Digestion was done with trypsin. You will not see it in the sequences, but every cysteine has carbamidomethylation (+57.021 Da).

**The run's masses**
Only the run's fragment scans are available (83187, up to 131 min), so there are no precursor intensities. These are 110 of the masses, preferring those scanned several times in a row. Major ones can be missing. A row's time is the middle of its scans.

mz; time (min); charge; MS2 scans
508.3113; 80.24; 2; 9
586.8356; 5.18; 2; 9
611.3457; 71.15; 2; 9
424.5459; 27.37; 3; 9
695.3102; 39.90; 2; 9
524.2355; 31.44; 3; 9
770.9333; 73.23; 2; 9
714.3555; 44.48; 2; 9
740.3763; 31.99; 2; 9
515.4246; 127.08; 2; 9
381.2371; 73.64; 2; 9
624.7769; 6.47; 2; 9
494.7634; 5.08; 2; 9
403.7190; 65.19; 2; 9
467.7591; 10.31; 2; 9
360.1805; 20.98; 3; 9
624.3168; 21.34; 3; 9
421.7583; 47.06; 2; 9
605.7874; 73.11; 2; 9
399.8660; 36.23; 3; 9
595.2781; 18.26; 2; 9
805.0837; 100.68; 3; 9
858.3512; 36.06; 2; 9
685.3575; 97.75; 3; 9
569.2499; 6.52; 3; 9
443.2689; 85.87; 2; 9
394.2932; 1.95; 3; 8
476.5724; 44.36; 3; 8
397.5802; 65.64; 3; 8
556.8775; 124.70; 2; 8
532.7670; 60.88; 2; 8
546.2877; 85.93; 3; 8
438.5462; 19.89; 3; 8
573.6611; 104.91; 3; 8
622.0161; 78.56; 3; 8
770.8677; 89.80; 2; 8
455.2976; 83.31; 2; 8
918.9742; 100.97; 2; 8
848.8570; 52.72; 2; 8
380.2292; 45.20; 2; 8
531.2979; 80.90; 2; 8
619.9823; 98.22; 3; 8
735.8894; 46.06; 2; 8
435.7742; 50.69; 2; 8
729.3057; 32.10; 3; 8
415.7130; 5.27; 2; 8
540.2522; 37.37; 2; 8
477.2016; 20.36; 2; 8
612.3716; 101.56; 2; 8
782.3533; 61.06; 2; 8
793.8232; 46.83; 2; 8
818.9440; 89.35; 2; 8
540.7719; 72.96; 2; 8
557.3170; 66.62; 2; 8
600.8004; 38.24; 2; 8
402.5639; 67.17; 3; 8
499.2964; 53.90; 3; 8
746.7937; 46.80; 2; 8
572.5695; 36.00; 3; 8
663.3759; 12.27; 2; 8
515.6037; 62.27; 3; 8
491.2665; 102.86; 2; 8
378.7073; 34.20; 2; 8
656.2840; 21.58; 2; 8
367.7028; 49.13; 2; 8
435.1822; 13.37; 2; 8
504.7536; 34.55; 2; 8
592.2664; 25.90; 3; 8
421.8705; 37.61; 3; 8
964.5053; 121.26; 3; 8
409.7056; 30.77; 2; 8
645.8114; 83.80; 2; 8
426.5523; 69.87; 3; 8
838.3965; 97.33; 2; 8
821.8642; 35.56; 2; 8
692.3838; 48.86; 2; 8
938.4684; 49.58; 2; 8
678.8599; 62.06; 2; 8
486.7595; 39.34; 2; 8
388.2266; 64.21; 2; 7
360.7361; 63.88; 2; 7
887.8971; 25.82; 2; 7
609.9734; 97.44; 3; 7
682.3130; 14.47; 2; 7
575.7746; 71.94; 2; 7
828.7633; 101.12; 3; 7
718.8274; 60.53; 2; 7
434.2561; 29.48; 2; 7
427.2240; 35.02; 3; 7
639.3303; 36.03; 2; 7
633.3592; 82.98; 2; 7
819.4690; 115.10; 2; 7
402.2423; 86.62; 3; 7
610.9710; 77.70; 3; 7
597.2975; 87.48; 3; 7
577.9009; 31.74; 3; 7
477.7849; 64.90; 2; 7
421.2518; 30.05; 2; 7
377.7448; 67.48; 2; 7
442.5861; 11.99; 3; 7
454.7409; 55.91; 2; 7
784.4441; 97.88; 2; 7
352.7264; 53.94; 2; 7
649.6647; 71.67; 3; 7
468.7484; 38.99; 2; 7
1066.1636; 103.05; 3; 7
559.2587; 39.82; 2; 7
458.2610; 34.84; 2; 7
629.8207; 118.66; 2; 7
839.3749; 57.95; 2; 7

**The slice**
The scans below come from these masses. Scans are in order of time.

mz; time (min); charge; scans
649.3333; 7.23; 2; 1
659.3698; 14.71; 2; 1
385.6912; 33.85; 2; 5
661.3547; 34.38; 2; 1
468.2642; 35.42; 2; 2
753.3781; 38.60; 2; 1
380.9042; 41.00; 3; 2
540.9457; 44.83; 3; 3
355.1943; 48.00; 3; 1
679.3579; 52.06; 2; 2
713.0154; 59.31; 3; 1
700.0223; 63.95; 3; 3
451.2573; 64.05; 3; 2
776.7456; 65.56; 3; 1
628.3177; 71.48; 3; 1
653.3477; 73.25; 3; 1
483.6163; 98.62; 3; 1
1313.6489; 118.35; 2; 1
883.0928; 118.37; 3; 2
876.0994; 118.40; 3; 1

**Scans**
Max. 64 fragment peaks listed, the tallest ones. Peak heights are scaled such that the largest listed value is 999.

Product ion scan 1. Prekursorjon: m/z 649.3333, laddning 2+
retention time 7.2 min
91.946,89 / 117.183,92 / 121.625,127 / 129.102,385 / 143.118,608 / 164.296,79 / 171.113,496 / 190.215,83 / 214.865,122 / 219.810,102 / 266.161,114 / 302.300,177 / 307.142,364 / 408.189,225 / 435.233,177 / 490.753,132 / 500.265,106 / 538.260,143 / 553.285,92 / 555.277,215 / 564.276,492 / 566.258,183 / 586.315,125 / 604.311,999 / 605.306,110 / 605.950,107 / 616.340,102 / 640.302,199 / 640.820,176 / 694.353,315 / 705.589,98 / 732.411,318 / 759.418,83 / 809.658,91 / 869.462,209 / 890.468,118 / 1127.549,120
Peptide candidates:
  AVEEHKPVTCK: firm
Peak labels:
* 129.102 = y1-H2O
* 143.118 = a2
* 171.113 = b2
* 266.161 = internal-HK
* 307.142 = y2
* 408.189 = y3
* 435.233 = y7 2+
* 490.753 = y8-H2O 2+
* 538.260 = a5
* 555.277 = y9-H2O 2+
* 564.276 = y9 2+
* 566.258 = b5
* 604.311 = y5
* 605.306 = y10-NH3 2+
* 640.820 = p-NH3 2+
* 694.353 = b6
* 732.411 = y6
* 869.462 = y7
* 890.468 = b8
* 1127.549 = y9

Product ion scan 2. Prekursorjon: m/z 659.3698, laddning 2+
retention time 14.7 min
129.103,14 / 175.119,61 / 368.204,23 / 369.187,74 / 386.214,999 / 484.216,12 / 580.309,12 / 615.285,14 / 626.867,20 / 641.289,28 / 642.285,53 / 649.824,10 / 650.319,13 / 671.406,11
Peptide candidates:
  M(+15.99)QELKPIKEGK selected as M+1: tentative
Peak labels:
* 129.103 = y1-H2O
* 626.867 = p-CH4SO 2+
* 671.406 = y6

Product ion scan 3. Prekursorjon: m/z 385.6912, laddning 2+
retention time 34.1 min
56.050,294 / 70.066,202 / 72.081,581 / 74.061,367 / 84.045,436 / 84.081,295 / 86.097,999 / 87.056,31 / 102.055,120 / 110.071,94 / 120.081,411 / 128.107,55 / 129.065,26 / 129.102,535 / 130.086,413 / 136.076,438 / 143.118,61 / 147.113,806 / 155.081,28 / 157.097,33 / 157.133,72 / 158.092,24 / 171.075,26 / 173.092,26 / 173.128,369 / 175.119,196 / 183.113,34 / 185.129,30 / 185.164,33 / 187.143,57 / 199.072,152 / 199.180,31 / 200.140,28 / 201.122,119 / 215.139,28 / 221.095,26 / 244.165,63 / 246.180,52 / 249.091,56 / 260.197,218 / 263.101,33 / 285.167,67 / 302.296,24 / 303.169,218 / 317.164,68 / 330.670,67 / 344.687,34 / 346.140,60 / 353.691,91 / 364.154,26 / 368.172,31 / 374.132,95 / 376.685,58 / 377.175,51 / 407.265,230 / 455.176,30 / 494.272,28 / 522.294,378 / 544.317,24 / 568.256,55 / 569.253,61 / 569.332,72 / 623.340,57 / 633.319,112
Peptide candidates: no confident match

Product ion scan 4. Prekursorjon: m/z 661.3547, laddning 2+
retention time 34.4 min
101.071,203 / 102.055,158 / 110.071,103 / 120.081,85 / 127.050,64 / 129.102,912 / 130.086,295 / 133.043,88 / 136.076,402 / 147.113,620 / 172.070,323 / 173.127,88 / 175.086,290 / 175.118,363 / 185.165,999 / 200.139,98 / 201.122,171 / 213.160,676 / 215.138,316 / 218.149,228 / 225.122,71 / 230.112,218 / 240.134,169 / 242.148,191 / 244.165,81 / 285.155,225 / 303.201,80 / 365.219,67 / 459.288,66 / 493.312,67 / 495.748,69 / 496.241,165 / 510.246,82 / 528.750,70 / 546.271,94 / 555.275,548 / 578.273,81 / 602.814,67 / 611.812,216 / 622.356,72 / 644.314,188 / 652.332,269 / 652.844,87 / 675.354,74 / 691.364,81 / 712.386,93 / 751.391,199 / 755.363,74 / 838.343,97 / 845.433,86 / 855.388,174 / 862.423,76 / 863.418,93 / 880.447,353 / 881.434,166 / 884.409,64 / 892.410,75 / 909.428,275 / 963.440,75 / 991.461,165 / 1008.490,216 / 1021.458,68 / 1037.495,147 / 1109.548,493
Peptide candidates:
  VLTQEEEKFAK: firm
Peak labels:
* 101.071 = Q immonium
* 102.055 = E immonium
* 120.081 = F immonium
* 129.102 = y1-H2O
* 130.086 = y1-NH3
* 147.113 = y1
* 185.165 = a2
* 200.139 = y2-H2O
* 201.122 = y2-NH3
* 213.160 = b2
* 215.138 = internal-LT
* 218.149 = y2
* 230.112 = internal-TQ
* 365.219 = y3
* 493.312 = y4
* 495.748 = y8-H2O 2+
* 496.241 = y8-NH3 2+
* 546.271 = y9-H2O 2+
* 555.275 = y9 2+
* 602.814 = y10-H2O 2+
* 611.812 = y10 2+
* 622.356 = y5
* 652.844 = p-NH3 2+
* 751.391 = y6
* 862.423 = y7-H2O
* 863.418 = y7-NH3
* 880.447 = y7
* 991.461 = y8-NH3
* 1008.490 = y8
* 1109.548 = y9

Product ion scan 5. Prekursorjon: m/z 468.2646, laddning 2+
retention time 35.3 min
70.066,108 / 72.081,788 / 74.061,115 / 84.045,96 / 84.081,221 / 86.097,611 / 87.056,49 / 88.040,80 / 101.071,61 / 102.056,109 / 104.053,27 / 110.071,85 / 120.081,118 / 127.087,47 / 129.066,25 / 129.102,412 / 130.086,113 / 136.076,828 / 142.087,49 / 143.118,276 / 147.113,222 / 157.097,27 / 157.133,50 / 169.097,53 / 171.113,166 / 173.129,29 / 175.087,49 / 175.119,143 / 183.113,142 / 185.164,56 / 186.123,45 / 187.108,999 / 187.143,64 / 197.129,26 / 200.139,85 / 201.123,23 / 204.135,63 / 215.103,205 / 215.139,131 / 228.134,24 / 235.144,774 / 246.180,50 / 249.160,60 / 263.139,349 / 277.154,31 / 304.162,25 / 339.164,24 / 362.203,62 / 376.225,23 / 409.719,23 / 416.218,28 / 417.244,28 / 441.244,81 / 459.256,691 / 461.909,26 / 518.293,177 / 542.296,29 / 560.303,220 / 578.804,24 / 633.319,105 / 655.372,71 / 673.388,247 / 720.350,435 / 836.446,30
Peptide candidates:
  VYLTPGTGK: firm
Peak labels:
* 70.066 = P immonium
* 72.081 = V immonium
* 74.061 = T immonium
* 84.081 = K-NH3 immonium
* 86.097 = L/I immonium
* 129.102 = y1-H2O
* 130.086 = y1-NH3
* 136.076 = Y immonium
* 147.113 = y1
* 186.123 = y2-H2O
* 187.108 = y2-NH3
* 187.143 = internal-LT-CO
* 197.129 = internal-LT-H2O
* 204.135 = y2
* 215.139 = internal-LT
* 235.144 = a2
* 249.160 = internal-YL-CO
* 263.139 = b2
* 277.154 = internal-YL
* 362.203 = y4
* 376.225 = b3
* 441.244 = y5-H2O
* 459.256 = y5
* 542.296 = y6-H2O
* 560.303 = y6
* 655.372 = y7-H2O
* 673.388 = y7
* 836.446 = y8

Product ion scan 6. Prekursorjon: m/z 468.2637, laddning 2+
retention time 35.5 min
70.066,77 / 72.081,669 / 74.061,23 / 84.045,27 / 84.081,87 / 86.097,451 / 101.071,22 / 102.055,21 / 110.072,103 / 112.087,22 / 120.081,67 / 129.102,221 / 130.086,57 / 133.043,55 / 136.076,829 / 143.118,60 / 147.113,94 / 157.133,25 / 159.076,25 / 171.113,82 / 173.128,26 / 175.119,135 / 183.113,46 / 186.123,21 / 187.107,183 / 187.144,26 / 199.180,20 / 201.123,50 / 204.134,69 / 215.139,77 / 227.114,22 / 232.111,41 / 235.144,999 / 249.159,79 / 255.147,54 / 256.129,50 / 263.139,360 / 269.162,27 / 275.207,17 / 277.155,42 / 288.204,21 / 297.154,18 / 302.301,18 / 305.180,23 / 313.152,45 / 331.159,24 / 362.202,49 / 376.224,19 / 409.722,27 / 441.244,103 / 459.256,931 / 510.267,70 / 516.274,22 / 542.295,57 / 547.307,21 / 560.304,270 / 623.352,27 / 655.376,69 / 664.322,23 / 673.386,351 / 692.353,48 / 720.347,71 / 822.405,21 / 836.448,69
Same precursor as scan 5 and at about the same time. Recurring here: that scan's b3, y1, y2, y4, y5, y6, y7 and y8.
Peptide candidates:
  VYLTPGTGK: firm
Peak labels:
* 70.066 = P immonium
* 72.081 = V immonium
* 74.061 = T immonium
* 84.081 = K-NH3 immonium
* 86.097 = L/I immonium
* 129.102 = y1-H2O
* 130.086 = y1-NH3
* 136.076 = Y immonium
* 147.113 = y1
* 159.076 = internal-GT
* 186.123 = y2-H2O
* 187.107 = y2-NH3
* 187.144 = internal-LT-CO
* 204.134 = y2
* 215.139 = internal-LT
* 235.144 = a2
* 249.159 = internal-YL-CO
* 256.129 = internal-TPG
* 263.139 = b2
* 277.155 = internal-YL
* 305.180 = y3
* 313.152 = internal-PGTG
* 362.202 = y4
* 376.224 = b3
* 409.722 = y8-H2O 2+
* 441.244 = y5-H2O
* 459.256 = y5
* 542.295 = y6-H2O
* 560.304 = y6
* 655.376 = y7-H2O
* 673.386 = y7
* 836.448 = y8

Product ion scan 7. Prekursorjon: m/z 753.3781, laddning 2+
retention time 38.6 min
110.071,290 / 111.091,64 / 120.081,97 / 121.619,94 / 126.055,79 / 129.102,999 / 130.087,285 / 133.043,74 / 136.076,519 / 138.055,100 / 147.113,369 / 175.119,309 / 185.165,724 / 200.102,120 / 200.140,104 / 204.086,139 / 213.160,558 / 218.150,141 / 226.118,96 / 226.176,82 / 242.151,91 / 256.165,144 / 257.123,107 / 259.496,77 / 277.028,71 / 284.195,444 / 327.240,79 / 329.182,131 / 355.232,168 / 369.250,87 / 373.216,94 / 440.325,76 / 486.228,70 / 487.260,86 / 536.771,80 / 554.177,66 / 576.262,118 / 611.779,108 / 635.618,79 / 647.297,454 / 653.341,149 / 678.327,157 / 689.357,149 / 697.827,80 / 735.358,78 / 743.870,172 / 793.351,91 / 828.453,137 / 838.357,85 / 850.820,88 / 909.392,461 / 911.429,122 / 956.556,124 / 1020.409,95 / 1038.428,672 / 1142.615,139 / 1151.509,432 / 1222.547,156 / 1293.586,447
Peptide candidates:
  LVAALEACGCDKAK: firm
Peak labels:
* 129.102 = y1-H2O
* 130.087 = y1-NH3
* 133.043 = C(cam) immonium
* 147.113 = y1
* 185.165 = a2
* 200.140 = y2-H2O
* 213.160 = b2
* 218.150 = y2
* 242.151 = internal-VAA
* 256.165 = internal-AAL
* 284.195 = b3
* 327.240 = a4
* 355.232 = b4
* 576.262 = y10 2+
* 611.779 = y11 2+
* 647.297 = y12 2+
* 678.327 = y6
* 838.357 = y7
* 909.392 = y8
* 1020.409 = y9-H2O
* 1038.428 = y9
* 1151.509 = y10
* 1222.547 = y11
* 1293.586 = y12

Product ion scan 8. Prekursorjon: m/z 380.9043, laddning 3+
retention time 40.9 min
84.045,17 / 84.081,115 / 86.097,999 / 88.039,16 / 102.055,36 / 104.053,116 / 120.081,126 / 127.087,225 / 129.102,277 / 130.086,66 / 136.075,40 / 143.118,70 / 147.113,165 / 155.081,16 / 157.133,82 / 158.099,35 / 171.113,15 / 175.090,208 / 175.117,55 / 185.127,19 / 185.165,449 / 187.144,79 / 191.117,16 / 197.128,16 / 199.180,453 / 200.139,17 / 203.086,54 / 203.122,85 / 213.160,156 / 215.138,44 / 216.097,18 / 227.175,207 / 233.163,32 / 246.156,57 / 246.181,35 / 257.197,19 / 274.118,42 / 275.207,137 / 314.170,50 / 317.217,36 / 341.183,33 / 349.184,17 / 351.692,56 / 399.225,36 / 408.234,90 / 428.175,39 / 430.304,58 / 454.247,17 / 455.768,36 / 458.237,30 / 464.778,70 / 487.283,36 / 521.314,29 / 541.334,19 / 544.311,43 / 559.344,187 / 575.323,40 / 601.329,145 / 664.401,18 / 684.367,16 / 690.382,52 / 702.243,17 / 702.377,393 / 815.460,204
Peptide candidates:
  VLILTGGPDKK: firm
Peak labels:
* 84.081 = K-NH3 immonium
* 86.097 = L/I immonium
* 88.039 = D immonium
* 127.087 = internal-GP-CO
* 129.102 = y1-H2O
* 130.086 = y1-NH3
* 147.113 = y1
* 155.081 = internal-GP
* 185.165 = a2
* 187.144 = internal-LT-CO
* 197.128 = internal-LT-H2O
* 199.180 = internal-LI-CO
* 213.160 = b2
* 215.138 = internal-LT
* 216.097 = internal-TGG
* 227.175 = internal-LI
* 257.197 = y2-H2O
* 275.207 = y2
* 341.183 = internal-PDK
* 351.692 = y7 2+
* 399.225 = y8-H2O 2+
* 408.234 = y8 2+
* 455.768 = y9-H2O 2+
* 464.778 = y9 2+
* 487.283 = y4
* 521.314 = y10 2+
* 544.311 = y5
* 601.329 = y6
* 684.367 = y7-H2O
* 702.377 = y7
* 815.460 = y8

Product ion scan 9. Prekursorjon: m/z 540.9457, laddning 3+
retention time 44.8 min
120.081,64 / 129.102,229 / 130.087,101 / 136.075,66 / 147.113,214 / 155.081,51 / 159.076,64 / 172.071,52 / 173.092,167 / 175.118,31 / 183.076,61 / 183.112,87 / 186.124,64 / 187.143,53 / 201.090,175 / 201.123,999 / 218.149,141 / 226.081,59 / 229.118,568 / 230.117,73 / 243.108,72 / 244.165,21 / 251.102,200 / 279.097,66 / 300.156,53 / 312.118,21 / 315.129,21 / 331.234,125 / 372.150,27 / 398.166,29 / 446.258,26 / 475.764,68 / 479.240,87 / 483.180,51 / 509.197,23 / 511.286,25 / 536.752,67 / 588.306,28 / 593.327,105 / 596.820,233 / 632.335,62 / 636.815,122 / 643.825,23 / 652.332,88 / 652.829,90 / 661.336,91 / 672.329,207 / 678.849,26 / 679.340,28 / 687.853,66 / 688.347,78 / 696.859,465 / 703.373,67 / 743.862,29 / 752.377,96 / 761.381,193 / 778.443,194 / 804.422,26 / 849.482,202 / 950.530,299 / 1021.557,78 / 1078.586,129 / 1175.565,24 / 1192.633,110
Peptide candidates:
  VEAENGATAGKFDLAK: firm
Peak labels:
* 120.081 = F immonium
* 129.102 = y1-H2O
* 130.087 = y1-NH3
* 147.113 = y1
* 155.081 = internal-AT-H2O
* 172.071 = internal-NG
* 173.092 = internal-AT
* 186.124 = internal-GK
* 201.123 = a2
* 218.149 = y2
* 229.118 = b2
* 243.108 = internal-NGA
* 300.156 = b3
* 315.129 = internal-AEN
* 331.234 = y3
* 372.150 = internal-AENG
* 446.258 = y4
* 475.764 = y9 2+
* 511.286 = y10 2+
* 588.306 = y12-NH3 2+
* 593.327 = y5
* 596.820 = y12 2+
* 652.332 = y13-H2O 2+
* 652.829 = y13-NH3 2+
* 661.336 = y13 2+
* 687.853 = y14-H2O 2+
* 688.347 = y14-NH3 2+
* 696.859 = y14 2+
* 752.377 = y15-H2O 2+
* 761.381 = y15 2+
* 778.443 = y7
* 849.482 = y8
* 950.530 = y9
* 1021.557 = y10
* 1078.586 = y11
* 1175.565 = b12
* 1192.633 = y12

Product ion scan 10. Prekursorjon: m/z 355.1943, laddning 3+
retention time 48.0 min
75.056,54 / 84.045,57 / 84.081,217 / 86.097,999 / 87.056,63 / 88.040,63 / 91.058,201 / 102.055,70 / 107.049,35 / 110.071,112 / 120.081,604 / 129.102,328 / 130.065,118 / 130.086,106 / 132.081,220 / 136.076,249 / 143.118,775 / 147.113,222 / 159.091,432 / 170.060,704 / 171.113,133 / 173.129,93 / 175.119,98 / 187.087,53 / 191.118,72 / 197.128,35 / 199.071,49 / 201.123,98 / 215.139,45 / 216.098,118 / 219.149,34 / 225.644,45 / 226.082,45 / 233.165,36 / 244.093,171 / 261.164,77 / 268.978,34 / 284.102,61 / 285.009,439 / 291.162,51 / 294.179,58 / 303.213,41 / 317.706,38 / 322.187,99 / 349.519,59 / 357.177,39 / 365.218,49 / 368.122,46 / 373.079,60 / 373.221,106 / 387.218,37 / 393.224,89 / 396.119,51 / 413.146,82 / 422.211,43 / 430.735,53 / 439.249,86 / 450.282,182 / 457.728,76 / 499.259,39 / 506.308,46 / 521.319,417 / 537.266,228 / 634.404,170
Peptide candidates:
  WNELAFRK: firm
Peak labels:
* 84.045 = E-H2O immonium
* 84.081 = K-NH3 immonium
* 86.097 = L/I immonium
* 87.056 = N immonium
* 102.055 = E immonium
* 120.081 = F immonium
* 129.102 = y1-H2O
* 130.086 = y1-NH3
* 147.113 = y1
* 159.091 = W immonium
* 225.644 = y3 2+
* 261.164 = y4 2+
* 284.102 = b2-NH3
* 303.213 = y2
* 317.706 = y5 2+
* 349.519 = p-NH3 3+
* 357.177 = internal-NEL
* 373.221 = y6-H2O 2+
* 413.146 = b3-NH3
* 430.735 = y7-NH3 2+
* 439.249 = y7 2+
* 450.282 = y3
* 521.319 = y4
* 634.404 = y5

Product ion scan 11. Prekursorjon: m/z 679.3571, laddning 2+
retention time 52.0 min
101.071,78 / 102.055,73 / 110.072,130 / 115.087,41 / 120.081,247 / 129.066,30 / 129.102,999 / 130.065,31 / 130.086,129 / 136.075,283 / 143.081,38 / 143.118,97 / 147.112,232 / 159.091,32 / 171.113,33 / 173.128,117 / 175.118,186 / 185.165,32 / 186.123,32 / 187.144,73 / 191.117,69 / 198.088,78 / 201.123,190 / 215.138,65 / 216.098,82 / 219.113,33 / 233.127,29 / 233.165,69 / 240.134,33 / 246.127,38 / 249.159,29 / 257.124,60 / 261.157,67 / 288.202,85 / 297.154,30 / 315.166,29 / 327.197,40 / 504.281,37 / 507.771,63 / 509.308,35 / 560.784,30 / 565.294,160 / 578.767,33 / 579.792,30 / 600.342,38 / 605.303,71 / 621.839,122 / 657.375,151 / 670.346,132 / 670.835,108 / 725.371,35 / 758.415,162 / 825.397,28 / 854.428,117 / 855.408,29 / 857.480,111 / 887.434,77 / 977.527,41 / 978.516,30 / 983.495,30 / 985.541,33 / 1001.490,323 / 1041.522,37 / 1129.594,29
Peptide candidates:
  DLKFETDFSKK: firm
Peak labels:
* 102.055 = E immonium
* 120.081 = F immonium
* 129.102 = y1-H2O
* 130.086 = y1-NH3
* 147.112 = y1
* 201.123 = a2
* 504.281 = b4
* 509.308 = y4
* 565.294 = y9 2+
* 621.839 = y10 2+
* 670.346 = p-H2O 2+
* 670.835 = p-NH3 2+
* 854.428 = y7
* 1001.490 = y8
* 1129.594 = y9

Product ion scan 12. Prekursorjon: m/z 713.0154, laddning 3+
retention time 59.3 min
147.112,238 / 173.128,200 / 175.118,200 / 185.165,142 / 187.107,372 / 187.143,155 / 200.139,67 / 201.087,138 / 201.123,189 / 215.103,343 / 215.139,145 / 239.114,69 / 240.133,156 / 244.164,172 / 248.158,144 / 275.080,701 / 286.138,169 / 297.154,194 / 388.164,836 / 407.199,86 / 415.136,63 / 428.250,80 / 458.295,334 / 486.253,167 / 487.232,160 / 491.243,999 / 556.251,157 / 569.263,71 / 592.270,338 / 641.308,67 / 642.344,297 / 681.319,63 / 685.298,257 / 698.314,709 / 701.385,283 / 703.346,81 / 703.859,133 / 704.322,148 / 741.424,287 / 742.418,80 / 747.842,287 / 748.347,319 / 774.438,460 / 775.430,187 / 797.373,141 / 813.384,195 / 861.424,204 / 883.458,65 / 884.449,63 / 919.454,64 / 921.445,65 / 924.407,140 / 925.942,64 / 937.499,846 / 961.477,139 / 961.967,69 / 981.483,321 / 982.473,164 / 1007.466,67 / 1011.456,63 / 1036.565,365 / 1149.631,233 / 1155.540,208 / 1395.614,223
Peptide candidates:
  DVAEKVVPDSDPAKEMYSR selected as M+1: firm
Peak labels:
* 175.118 = y1
* 187.107 = a2
* 200.139 = internal-AK
* 201.087 = internal-AE
* 215.103 = b2
* 286.138 = b3
* 407.199 = y6 2+
* 428.250 = internal-VAEK
* 491.243 = y8 2+
* 556.251 = y4
* 592.270 = y10 2+
* 641.308 = y17 3+
* 642.344 = b6
* 685.298 = y5
* 698.314 = y12 2+
* 741.424 = b7
* 747.842 = y13 2+
* 748.347 = y13 2+ M+1
* 797.373 = y14 2+
* 813.384 = y6
* 861.424 = y15 2+
* 925.942 = y16 2+
* 961.477 = y17 2+
* 981.483 = y8
* 1155.540 = b11
* 1395.614 = y12

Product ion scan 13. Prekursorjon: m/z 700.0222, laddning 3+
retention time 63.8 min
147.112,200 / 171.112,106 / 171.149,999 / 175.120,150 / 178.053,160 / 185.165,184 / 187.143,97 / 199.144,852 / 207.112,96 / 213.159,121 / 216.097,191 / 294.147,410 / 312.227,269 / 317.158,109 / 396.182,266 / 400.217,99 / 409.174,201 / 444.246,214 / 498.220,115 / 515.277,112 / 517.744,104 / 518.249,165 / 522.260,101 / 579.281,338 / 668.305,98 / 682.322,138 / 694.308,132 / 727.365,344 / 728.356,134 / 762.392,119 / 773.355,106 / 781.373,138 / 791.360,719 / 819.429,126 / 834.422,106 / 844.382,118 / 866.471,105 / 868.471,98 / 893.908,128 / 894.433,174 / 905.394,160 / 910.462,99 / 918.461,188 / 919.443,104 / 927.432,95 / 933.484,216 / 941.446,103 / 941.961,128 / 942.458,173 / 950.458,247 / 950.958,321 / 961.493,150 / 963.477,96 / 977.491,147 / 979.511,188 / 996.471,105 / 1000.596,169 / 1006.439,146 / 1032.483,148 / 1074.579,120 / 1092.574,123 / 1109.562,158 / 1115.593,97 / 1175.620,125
Peptide candidates:
  HTASHVMAQAVQNLYPEAK selected as M+3: tentative
  HTASHVMAQAVQ(+0.98)NLYPEAK selected as M+2: speculative
Deamidation and a 13C precursor both add about 1 Da.
Peak labels, assuming the first:
* 147.112 = y1
* 317.158 = b6 2+
* 444.246 = y4
* 517.744 = b10 2+
* 518.249 = b10 2+ M+1
* 834.422 = y7

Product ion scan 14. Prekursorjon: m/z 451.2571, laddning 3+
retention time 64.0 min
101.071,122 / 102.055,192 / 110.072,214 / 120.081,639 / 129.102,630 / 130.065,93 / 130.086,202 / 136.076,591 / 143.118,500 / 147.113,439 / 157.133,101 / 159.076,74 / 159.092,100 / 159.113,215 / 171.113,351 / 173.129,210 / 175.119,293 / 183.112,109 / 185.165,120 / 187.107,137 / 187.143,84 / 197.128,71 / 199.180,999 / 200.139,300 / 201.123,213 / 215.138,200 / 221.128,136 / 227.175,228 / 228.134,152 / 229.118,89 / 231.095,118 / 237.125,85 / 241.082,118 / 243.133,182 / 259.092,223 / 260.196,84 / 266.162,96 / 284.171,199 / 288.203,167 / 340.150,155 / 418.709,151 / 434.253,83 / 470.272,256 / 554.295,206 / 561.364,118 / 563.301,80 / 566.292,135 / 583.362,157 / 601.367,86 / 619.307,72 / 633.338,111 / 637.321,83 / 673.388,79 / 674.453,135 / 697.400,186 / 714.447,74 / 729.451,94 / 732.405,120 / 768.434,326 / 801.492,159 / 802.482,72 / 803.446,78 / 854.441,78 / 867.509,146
Peptide candidates:
  LIEEVANLSVHK: firm
Peak labels:
* 102.055 = E immonium
* 110.072 = H immonium
* 129.102 = y1-H2O
* 130.086 = y1-NH3
* 147.113 = y1
* 199.180 = a2
* 227.175 = b2
* 266.162 = y2-H2O
* 284.171 = y2
* 434.253 = y8 2+
* 470.272 = y4
* 554.295 = y10-H2O 2+
* 563.301 = y10 2+
* 583.362 = y5
* 697.400 = y6
* 768.434 = y7
* 867.509 = y8

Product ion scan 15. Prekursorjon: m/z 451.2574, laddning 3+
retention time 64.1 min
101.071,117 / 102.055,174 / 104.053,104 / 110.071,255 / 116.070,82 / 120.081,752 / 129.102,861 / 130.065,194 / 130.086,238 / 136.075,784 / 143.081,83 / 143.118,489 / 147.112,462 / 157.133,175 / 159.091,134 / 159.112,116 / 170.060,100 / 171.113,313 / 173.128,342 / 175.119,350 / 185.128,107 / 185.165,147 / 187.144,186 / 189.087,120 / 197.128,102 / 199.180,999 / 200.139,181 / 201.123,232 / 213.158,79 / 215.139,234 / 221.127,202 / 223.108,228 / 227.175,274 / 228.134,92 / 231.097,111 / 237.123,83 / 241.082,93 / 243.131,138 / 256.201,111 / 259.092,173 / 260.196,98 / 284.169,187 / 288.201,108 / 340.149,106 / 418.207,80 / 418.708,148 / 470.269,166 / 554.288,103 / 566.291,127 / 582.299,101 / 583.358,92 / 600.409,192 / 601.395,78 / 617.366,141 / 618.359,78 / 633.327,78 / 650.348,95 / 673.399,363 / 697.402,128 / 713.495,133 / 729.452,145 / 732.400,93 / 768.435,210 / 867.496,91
Same precursor as scan 14 and at about the same time. The peaks in common include that scan's b2, y1, y2, y4, y5, y6, y7 and y8.
Peptide candidates:
  LIEEVANLSVHK: firm
Peak labels:
* 102.055 = E immonium
* 110.071 = H immonium
* 129.102 = y1-H2O
* 130.086 = y1-NH3
* 147.112 = y1
* 199.180 = a2
* 227.175 = b2
* 284.169 = y2
* 470.269 = y4
* 554.288 = y10-H2O 2+
* 583.358 = y5
* 697.402 = y6
* 768.435 = y7
* 867.496 = y8

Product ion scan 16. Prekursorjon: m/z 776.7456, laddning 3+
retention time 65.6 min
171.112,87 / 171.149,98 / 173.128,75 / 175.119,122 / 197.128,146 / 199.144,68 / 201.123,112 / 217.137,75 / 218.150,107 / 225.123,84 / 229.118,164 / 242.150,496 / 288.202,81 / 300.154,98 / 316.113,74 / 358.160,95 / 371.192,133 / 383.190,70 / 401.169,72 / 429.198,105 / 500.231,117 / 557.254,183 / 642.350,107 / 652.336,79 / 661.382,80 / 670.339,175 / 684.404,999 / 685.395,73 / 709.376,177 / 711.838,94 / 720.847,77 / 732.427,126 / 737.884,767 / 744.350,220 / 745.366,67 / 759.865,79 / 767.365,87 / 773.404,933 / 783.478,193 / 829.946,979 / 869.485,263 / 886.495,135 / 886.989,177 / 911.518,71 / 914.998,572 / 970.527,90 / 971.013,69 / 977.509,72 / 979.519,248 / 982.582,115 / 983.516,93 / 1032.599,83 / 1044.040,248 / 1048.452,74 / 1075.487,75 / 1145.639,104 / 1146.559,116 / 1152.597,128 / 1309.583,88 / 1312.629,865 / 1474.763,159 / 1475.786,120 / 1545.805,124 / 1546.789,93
Peptide candidates:
  AAVEEGIIAGGGSAYIHASKEVAK: firm
Peak labels:
* 171.112 = internal-AV
* 201.123 = y2-NH3
* 218.150 = y2
* 229.118 = internal-VE
* 242.150 = b3
* 300.154 = internal-AVE
* 316.113 = internal-EEG
* 358.160 = internal-VEE
* 371.192 = b4
* 429.198 = internal-AVEE
* 500.231 = b5
* 557.254 = b6
* 652.336 = b7-H2O
* 661.382 = y6
* 670.339 = b7
* 709.376 = y14 2+
* 732.427 = y7
* 737.884 = y15 2+
* 773.404 = y16 2+
* 829.946 = y17 2+
* 869.485 = y8
* 886.495 = y18 2+
* 886.989 = y18 2+ M+1
* 914.998 = y19 2+
* 971.013 = y20-NH3 2+
* 979.519 = y20 2+
* 1044.040 = y21 2+
* 1145.639 = y10
* 1474.763 = y15
* 1545.805 = y16

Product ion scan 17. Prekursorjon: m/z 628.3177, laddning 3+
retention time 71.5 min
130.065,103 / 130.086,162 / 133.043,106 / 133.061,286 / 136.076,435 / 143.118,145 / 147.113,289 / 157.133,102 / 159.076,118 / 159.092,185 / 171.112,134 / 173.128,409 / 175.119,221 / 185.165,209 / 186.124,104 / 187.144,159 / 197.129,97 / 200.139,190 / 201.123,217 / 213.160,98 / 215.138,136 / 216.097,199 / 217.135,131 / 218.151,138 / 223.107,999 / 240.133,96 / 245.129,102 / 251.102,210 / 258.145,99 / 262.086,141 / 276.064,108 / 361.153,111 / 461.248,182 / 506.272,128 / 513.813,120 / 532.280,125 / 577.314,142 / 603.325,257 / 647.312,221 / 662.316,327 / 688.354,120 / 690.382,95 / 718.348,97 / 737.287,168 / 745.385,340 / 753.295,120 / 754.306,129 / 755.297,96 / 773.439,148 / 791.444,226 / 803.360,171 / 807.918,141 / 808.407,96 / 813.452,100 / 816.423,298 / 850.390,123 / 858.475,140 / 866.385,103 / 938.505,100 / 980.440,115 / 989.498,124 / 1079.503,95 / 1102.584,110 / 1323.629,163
Peptide candidates:
  SYTGDQKLTDGIAAWQK selected as M+1: firm
Peak labels:
* 130.086 = y1-NH3
* 136.076 = Y immonium
* 147.113 = y1
* 159.092 = W immonium
* 223.107 = a2
* 251.102 = b2
* 258.145 = y2-NH3
* 461.248 = y3
* 532.280 = y4
* 603.325 = y5
* 773.439 = y7
* 807.918 = y15-NH3 2+
* 816.423 = y15 2+
* 989.498 = y9
* 1102.584 = y10

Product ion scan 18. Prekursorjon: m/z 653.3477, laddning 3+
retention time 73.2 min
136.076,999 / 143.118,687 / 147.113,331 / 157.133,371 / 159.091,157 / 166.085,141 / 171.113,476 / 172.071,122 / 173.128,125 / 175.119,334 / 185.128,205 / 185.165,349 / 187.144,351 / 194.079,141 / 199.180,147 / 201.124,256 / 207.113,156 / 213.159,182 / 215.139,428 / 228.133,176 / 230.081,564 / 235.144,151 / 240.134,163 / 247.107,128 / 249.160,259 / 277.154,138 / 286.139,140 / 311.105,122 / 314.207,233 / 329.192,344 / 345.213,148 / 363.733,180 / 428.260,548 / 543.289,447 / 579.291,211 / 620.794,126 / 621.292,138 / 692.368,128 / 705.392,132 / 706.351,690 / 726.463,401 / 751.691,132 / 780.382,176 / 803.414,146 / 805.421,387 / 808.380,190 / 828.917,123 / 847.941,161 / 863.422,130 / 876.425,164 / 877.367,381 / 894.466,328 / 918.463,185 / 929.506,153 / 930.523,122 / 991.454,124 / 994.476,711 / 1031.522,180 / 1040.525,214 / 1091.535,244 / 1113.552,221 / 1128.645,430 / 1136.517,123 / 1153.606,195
Peptide candidates:
  AVDESAEKPIIVYDVPGR: firm
Peak labels:
* 136.076 = Y immonium
* 143.118 = a2
* 171.113 = b2
* 175.119 = y1
* 286.139 = b3
* 329.192 = y3
* 428.260 = y4
* 543.289 = y5
* 706.351 = y6
* 805.421 = y7
* 894.466 = y16 2+
* 1040.525 = b10
* 1128.645 = y10
* 1153.606 = b11

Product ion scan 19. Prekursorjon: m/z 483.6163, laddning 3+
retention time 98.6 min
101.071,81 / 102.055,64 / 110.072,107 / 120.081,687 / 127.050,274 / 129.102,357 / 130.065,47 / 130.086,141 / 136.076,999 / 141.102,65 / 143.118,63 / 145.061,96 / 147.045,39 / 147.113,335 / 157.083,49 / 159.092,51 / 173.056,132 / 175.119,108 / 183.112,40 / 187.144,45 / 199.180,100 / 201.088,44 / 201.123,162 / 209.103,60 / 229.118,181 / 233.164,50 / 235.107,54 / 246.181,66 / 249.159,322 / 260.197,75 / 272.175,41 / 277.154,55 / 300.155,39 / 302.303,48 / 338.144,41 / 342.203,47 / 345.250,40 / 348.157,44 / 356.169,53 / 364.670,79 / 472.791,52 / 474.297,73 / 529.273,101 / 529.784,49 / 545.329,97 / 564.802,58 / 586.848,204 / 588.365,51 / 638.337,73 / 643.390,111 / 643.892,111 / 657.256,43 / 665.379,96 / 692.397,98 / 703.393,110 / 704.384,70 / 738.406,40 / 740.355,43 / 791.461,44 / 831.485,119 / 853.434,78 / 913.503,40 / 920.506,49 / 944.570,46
Peptide candidates:
  YLDLLKDTNLIK: firm
Peak labels:
* 129.102 = y1-H2O
* 130.086 = y1-NH3
* 136.076 = Y immonium
* 147.113 = y1
* 187.144 = y3 2+
* 249.159 = a2
* 260.197 = y2
* 277.154 = b2
* 342.203 = internal-LDL
* 472.791 = y8 2+
* 529.784 = b9-H2O 2+
* 586.848 = y10 2+
* 588.365 = y5
* 643.390 = y11 2+
* 643.892 = y11 2+ M+1
* 703.393 = y6
* 831.485 = y7
* 944.570 = y8

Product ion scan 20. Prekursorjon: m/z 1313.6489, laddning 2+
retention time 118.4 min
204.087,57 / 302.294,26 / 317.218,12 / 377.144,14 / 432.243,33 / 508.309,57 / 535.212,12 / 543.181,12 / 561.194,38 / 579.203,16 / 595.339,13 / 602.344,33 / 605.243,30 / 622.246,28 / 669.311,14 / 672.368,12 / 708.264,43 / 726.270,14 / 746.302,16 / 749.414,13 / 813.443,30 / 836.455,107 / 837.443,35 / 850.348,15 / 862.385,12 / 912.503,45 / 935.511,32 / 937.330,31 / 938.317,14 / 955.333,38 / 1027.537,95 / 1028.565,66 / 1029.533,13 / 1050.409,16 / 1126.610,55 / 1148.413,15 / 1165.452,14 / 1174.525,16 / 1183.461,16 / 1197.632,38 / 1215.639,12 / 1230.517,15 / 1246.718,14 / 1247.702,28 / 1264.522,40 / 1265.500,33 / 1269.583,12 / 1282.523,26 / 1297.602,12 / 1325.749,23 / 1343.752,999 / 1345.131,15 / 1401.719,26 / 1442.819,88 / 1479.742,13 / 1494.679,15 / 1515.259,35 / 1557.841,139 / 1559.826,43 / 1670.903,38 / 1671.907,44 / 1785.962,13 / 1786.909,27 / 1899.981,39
Peptide candidates:
  DSMSGTFNDIDVPPTLVSFAVDVAK selected as M+1: firm
Peak labels:
* 317.218 = y3
* 377.144 = internal-FND
* 432.243 = y4
* 508.309 = internal-PPTLV
* 561.194 = b6-H2O
* 579.203 = b6
* 595.339 = internal-PPTLVS
* 602.344 = y6
* 672.368 = y13 2+
* 708.264 = b7-H2O
* 726.270 = b7
* 749.414 = y7
* 836.455 = y8
* 935.511 = y9
* 937.330 = b9-H2O
* 938.317 = b9-NH3
* 955.333 = b9
* 1050.409 = b10-H2O
* 1165.452 = b11-H2O
* 1183.461 = b11
* 1246.718 = y12
* 1264.522 = b12-H2O
* 1265.500 = b12-NH3
* 1282.523 = b12
* 1325.749 = y13-H2O
* 1343.752 = y13
* 1442.819 = y14
* 1557.841 = y15
* 1670.903 = y16
* 1671.907 = y16 M+1
* 1785.962 = y17
* 1899.981 = y18

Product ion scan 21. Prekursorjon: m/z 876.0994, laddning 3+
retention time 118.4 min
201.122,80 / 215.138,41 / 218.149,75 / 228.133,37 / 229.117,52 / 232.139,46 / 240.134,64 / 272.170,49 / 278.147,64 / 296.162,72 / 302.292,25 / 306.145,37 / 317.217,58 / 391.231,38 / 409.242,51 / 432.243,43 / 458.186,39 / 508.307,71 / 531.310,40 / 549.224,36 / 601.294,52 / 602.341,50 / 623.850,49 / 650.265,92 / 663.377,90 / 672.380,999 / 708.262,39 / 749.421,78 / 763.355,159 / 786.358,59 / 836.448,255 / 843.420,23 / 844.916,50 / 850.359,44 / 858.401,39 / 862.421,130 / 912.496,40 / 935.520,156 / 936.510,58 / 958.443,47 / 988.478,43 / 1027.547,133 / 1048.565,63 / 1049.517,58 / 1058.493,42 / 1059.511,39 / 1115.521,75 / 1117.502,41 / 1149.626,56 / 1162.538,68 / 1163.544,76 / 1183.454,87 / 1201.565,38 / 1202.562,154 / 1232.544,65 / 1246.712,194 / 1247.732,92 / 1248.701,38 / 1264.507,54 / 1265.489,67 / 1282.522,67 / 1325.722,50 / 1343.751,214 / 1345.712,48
Peptide candidates:
  DSMSGTFNDIDVPPTLVSFAVDVAK selected as M+1: good
Peak labels:
* 201.122 = y2-NH3
* 215.138 = internal-TL
* 218.149 = y2
* 229.117 = internal-DI
* 278.147 = internal-PPT-H2O
* 296.162 = internal-PPT
* 306.145 = internal-GTF
* 317.217 = y3
* 409.242 = internal-PPTL
* 432.243 = y4
* 458.186 = internal-NDID
* 508.307 = internal-PPTLV
* 531.310 = y5
* 623.850 = y12 2+
* 663.377 = y13-H2O 2+
* 672.380 = y13 2+
* 708.262 = b7-H2O
* 749.421 = y7
* 836.448 = y8
* 935.520 = y9
* 1183.454 = b11
* 1264.507 = b12-H2O
* 1265.489 = b12-NH3
* 1282.522 = b12
* 1343.751 = y13

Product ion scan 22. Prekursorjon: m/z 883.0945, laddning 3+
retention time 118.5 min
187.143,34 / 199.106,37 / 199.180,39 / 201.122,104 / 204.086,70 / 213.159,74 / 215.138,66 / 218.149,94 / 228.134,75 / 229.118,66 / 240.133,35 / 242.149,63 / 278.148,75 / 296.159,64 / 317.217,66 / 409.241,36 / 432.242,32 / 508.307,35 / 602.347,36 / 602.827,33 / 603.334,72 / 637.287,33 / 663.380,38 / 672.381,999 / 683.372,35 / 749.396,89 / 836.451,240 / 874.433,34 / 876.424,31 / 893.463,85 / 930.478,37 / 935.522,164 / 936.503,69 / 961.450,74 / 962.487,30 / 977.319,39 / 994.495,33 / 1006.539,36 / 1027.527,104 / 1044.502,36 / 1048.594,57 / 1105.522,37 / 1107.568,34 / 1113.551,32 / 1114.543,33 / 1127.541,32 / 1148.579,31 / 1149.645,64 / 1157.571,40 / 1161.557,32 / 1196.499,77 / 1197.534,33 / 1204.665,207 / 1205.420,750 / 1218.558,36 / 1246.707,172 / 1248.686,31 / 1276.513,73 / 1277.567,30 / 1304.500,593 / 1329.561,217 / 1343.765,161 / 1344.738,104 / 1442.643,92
Peptide candidates:
  DSMSGTFNDIDVPPTLVSFAVDVAK, carrying a sodium ion in place of a proton (+21.982 Da) at an undetermined site: good
Peak labels:
* 187.143 = internal-TL-CO
* 199.106 = internal-PT
* 201.122 = y2-NH3
* 213.159 = internal-LV
* 215.138 = internal-TL
* 218.149 = y2
* 229.118 = internal-ID
* 278.148 = internal-PPT-H2O
* 296.159 = internal-PPT
* 317.217 = y3
* 409.241 = internal-PPTL
* 432.242 = y4
* 508.307 = internal-PPTLV
* 602.347 = y6
* 663.380 = y13-H2O 2+
* 672.381 = y13 2+
* 836.451 = y8
* 935.522 = y9
* 977.319 = b9
* 1048.594 = y10
* 1148.579 = y22-H2O 2+
* 1149.645 = y11
* 1157.571 = y22 2+
* 1205.420 = b11
* 1246.707 = y12
* 1276.513 = a12
* 1304.500 = b12
* 1343.765 = y13

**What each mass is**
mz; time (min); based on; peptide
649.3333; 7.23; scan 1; AVEEHKPVTCK
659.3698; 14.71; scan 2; M(+15.99)QELKPIKEGK selected as M+1 (uncertain)
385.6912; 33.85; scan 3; unknown
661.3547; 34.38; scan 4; VLTQEEEKFAK
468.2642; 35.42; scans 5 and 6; VYLTPGTGK
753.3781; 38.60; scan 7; LVAALEACGCDKAK
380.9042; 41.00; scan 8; VLILTGGPDKK
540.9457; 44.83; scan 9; VEAENGATAGKFDLAK
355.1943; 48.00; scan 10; WNELAFRK
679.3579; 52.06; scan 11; DLKFETDFSKK
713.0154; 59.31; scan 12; DVAEKVVPDSDPAKEMYSR selected as M+1
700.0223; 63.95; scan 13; HTASHVMAQAVQNLYPEAK selected as M+3 (only a guess)
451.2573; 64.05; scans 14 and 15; LIEEVANLSVHK
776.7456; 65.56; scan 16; AAVEEGIIAGGGSAYIHASKEVAK
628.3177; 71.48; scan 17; SYTGDQKLTDGIAAWQK selected as M+1
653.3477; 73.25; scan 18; AVDESAEKPIIVYDVPGR
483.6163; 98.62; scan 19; YLDLLKDTNLIK
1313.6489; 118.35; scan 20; DSMSGTFNDIDVPPTLVSFAVDVAK selected as M+1
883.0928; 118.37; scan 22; DSMSGTFNDIDVPPTLVSFAVDVAK plus a sodium ion in place of a proton (+21.982 Da), site not determined
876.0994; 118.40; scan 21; DSMSGTFNDIDVPPTLVSFAVDVAK selected as M+1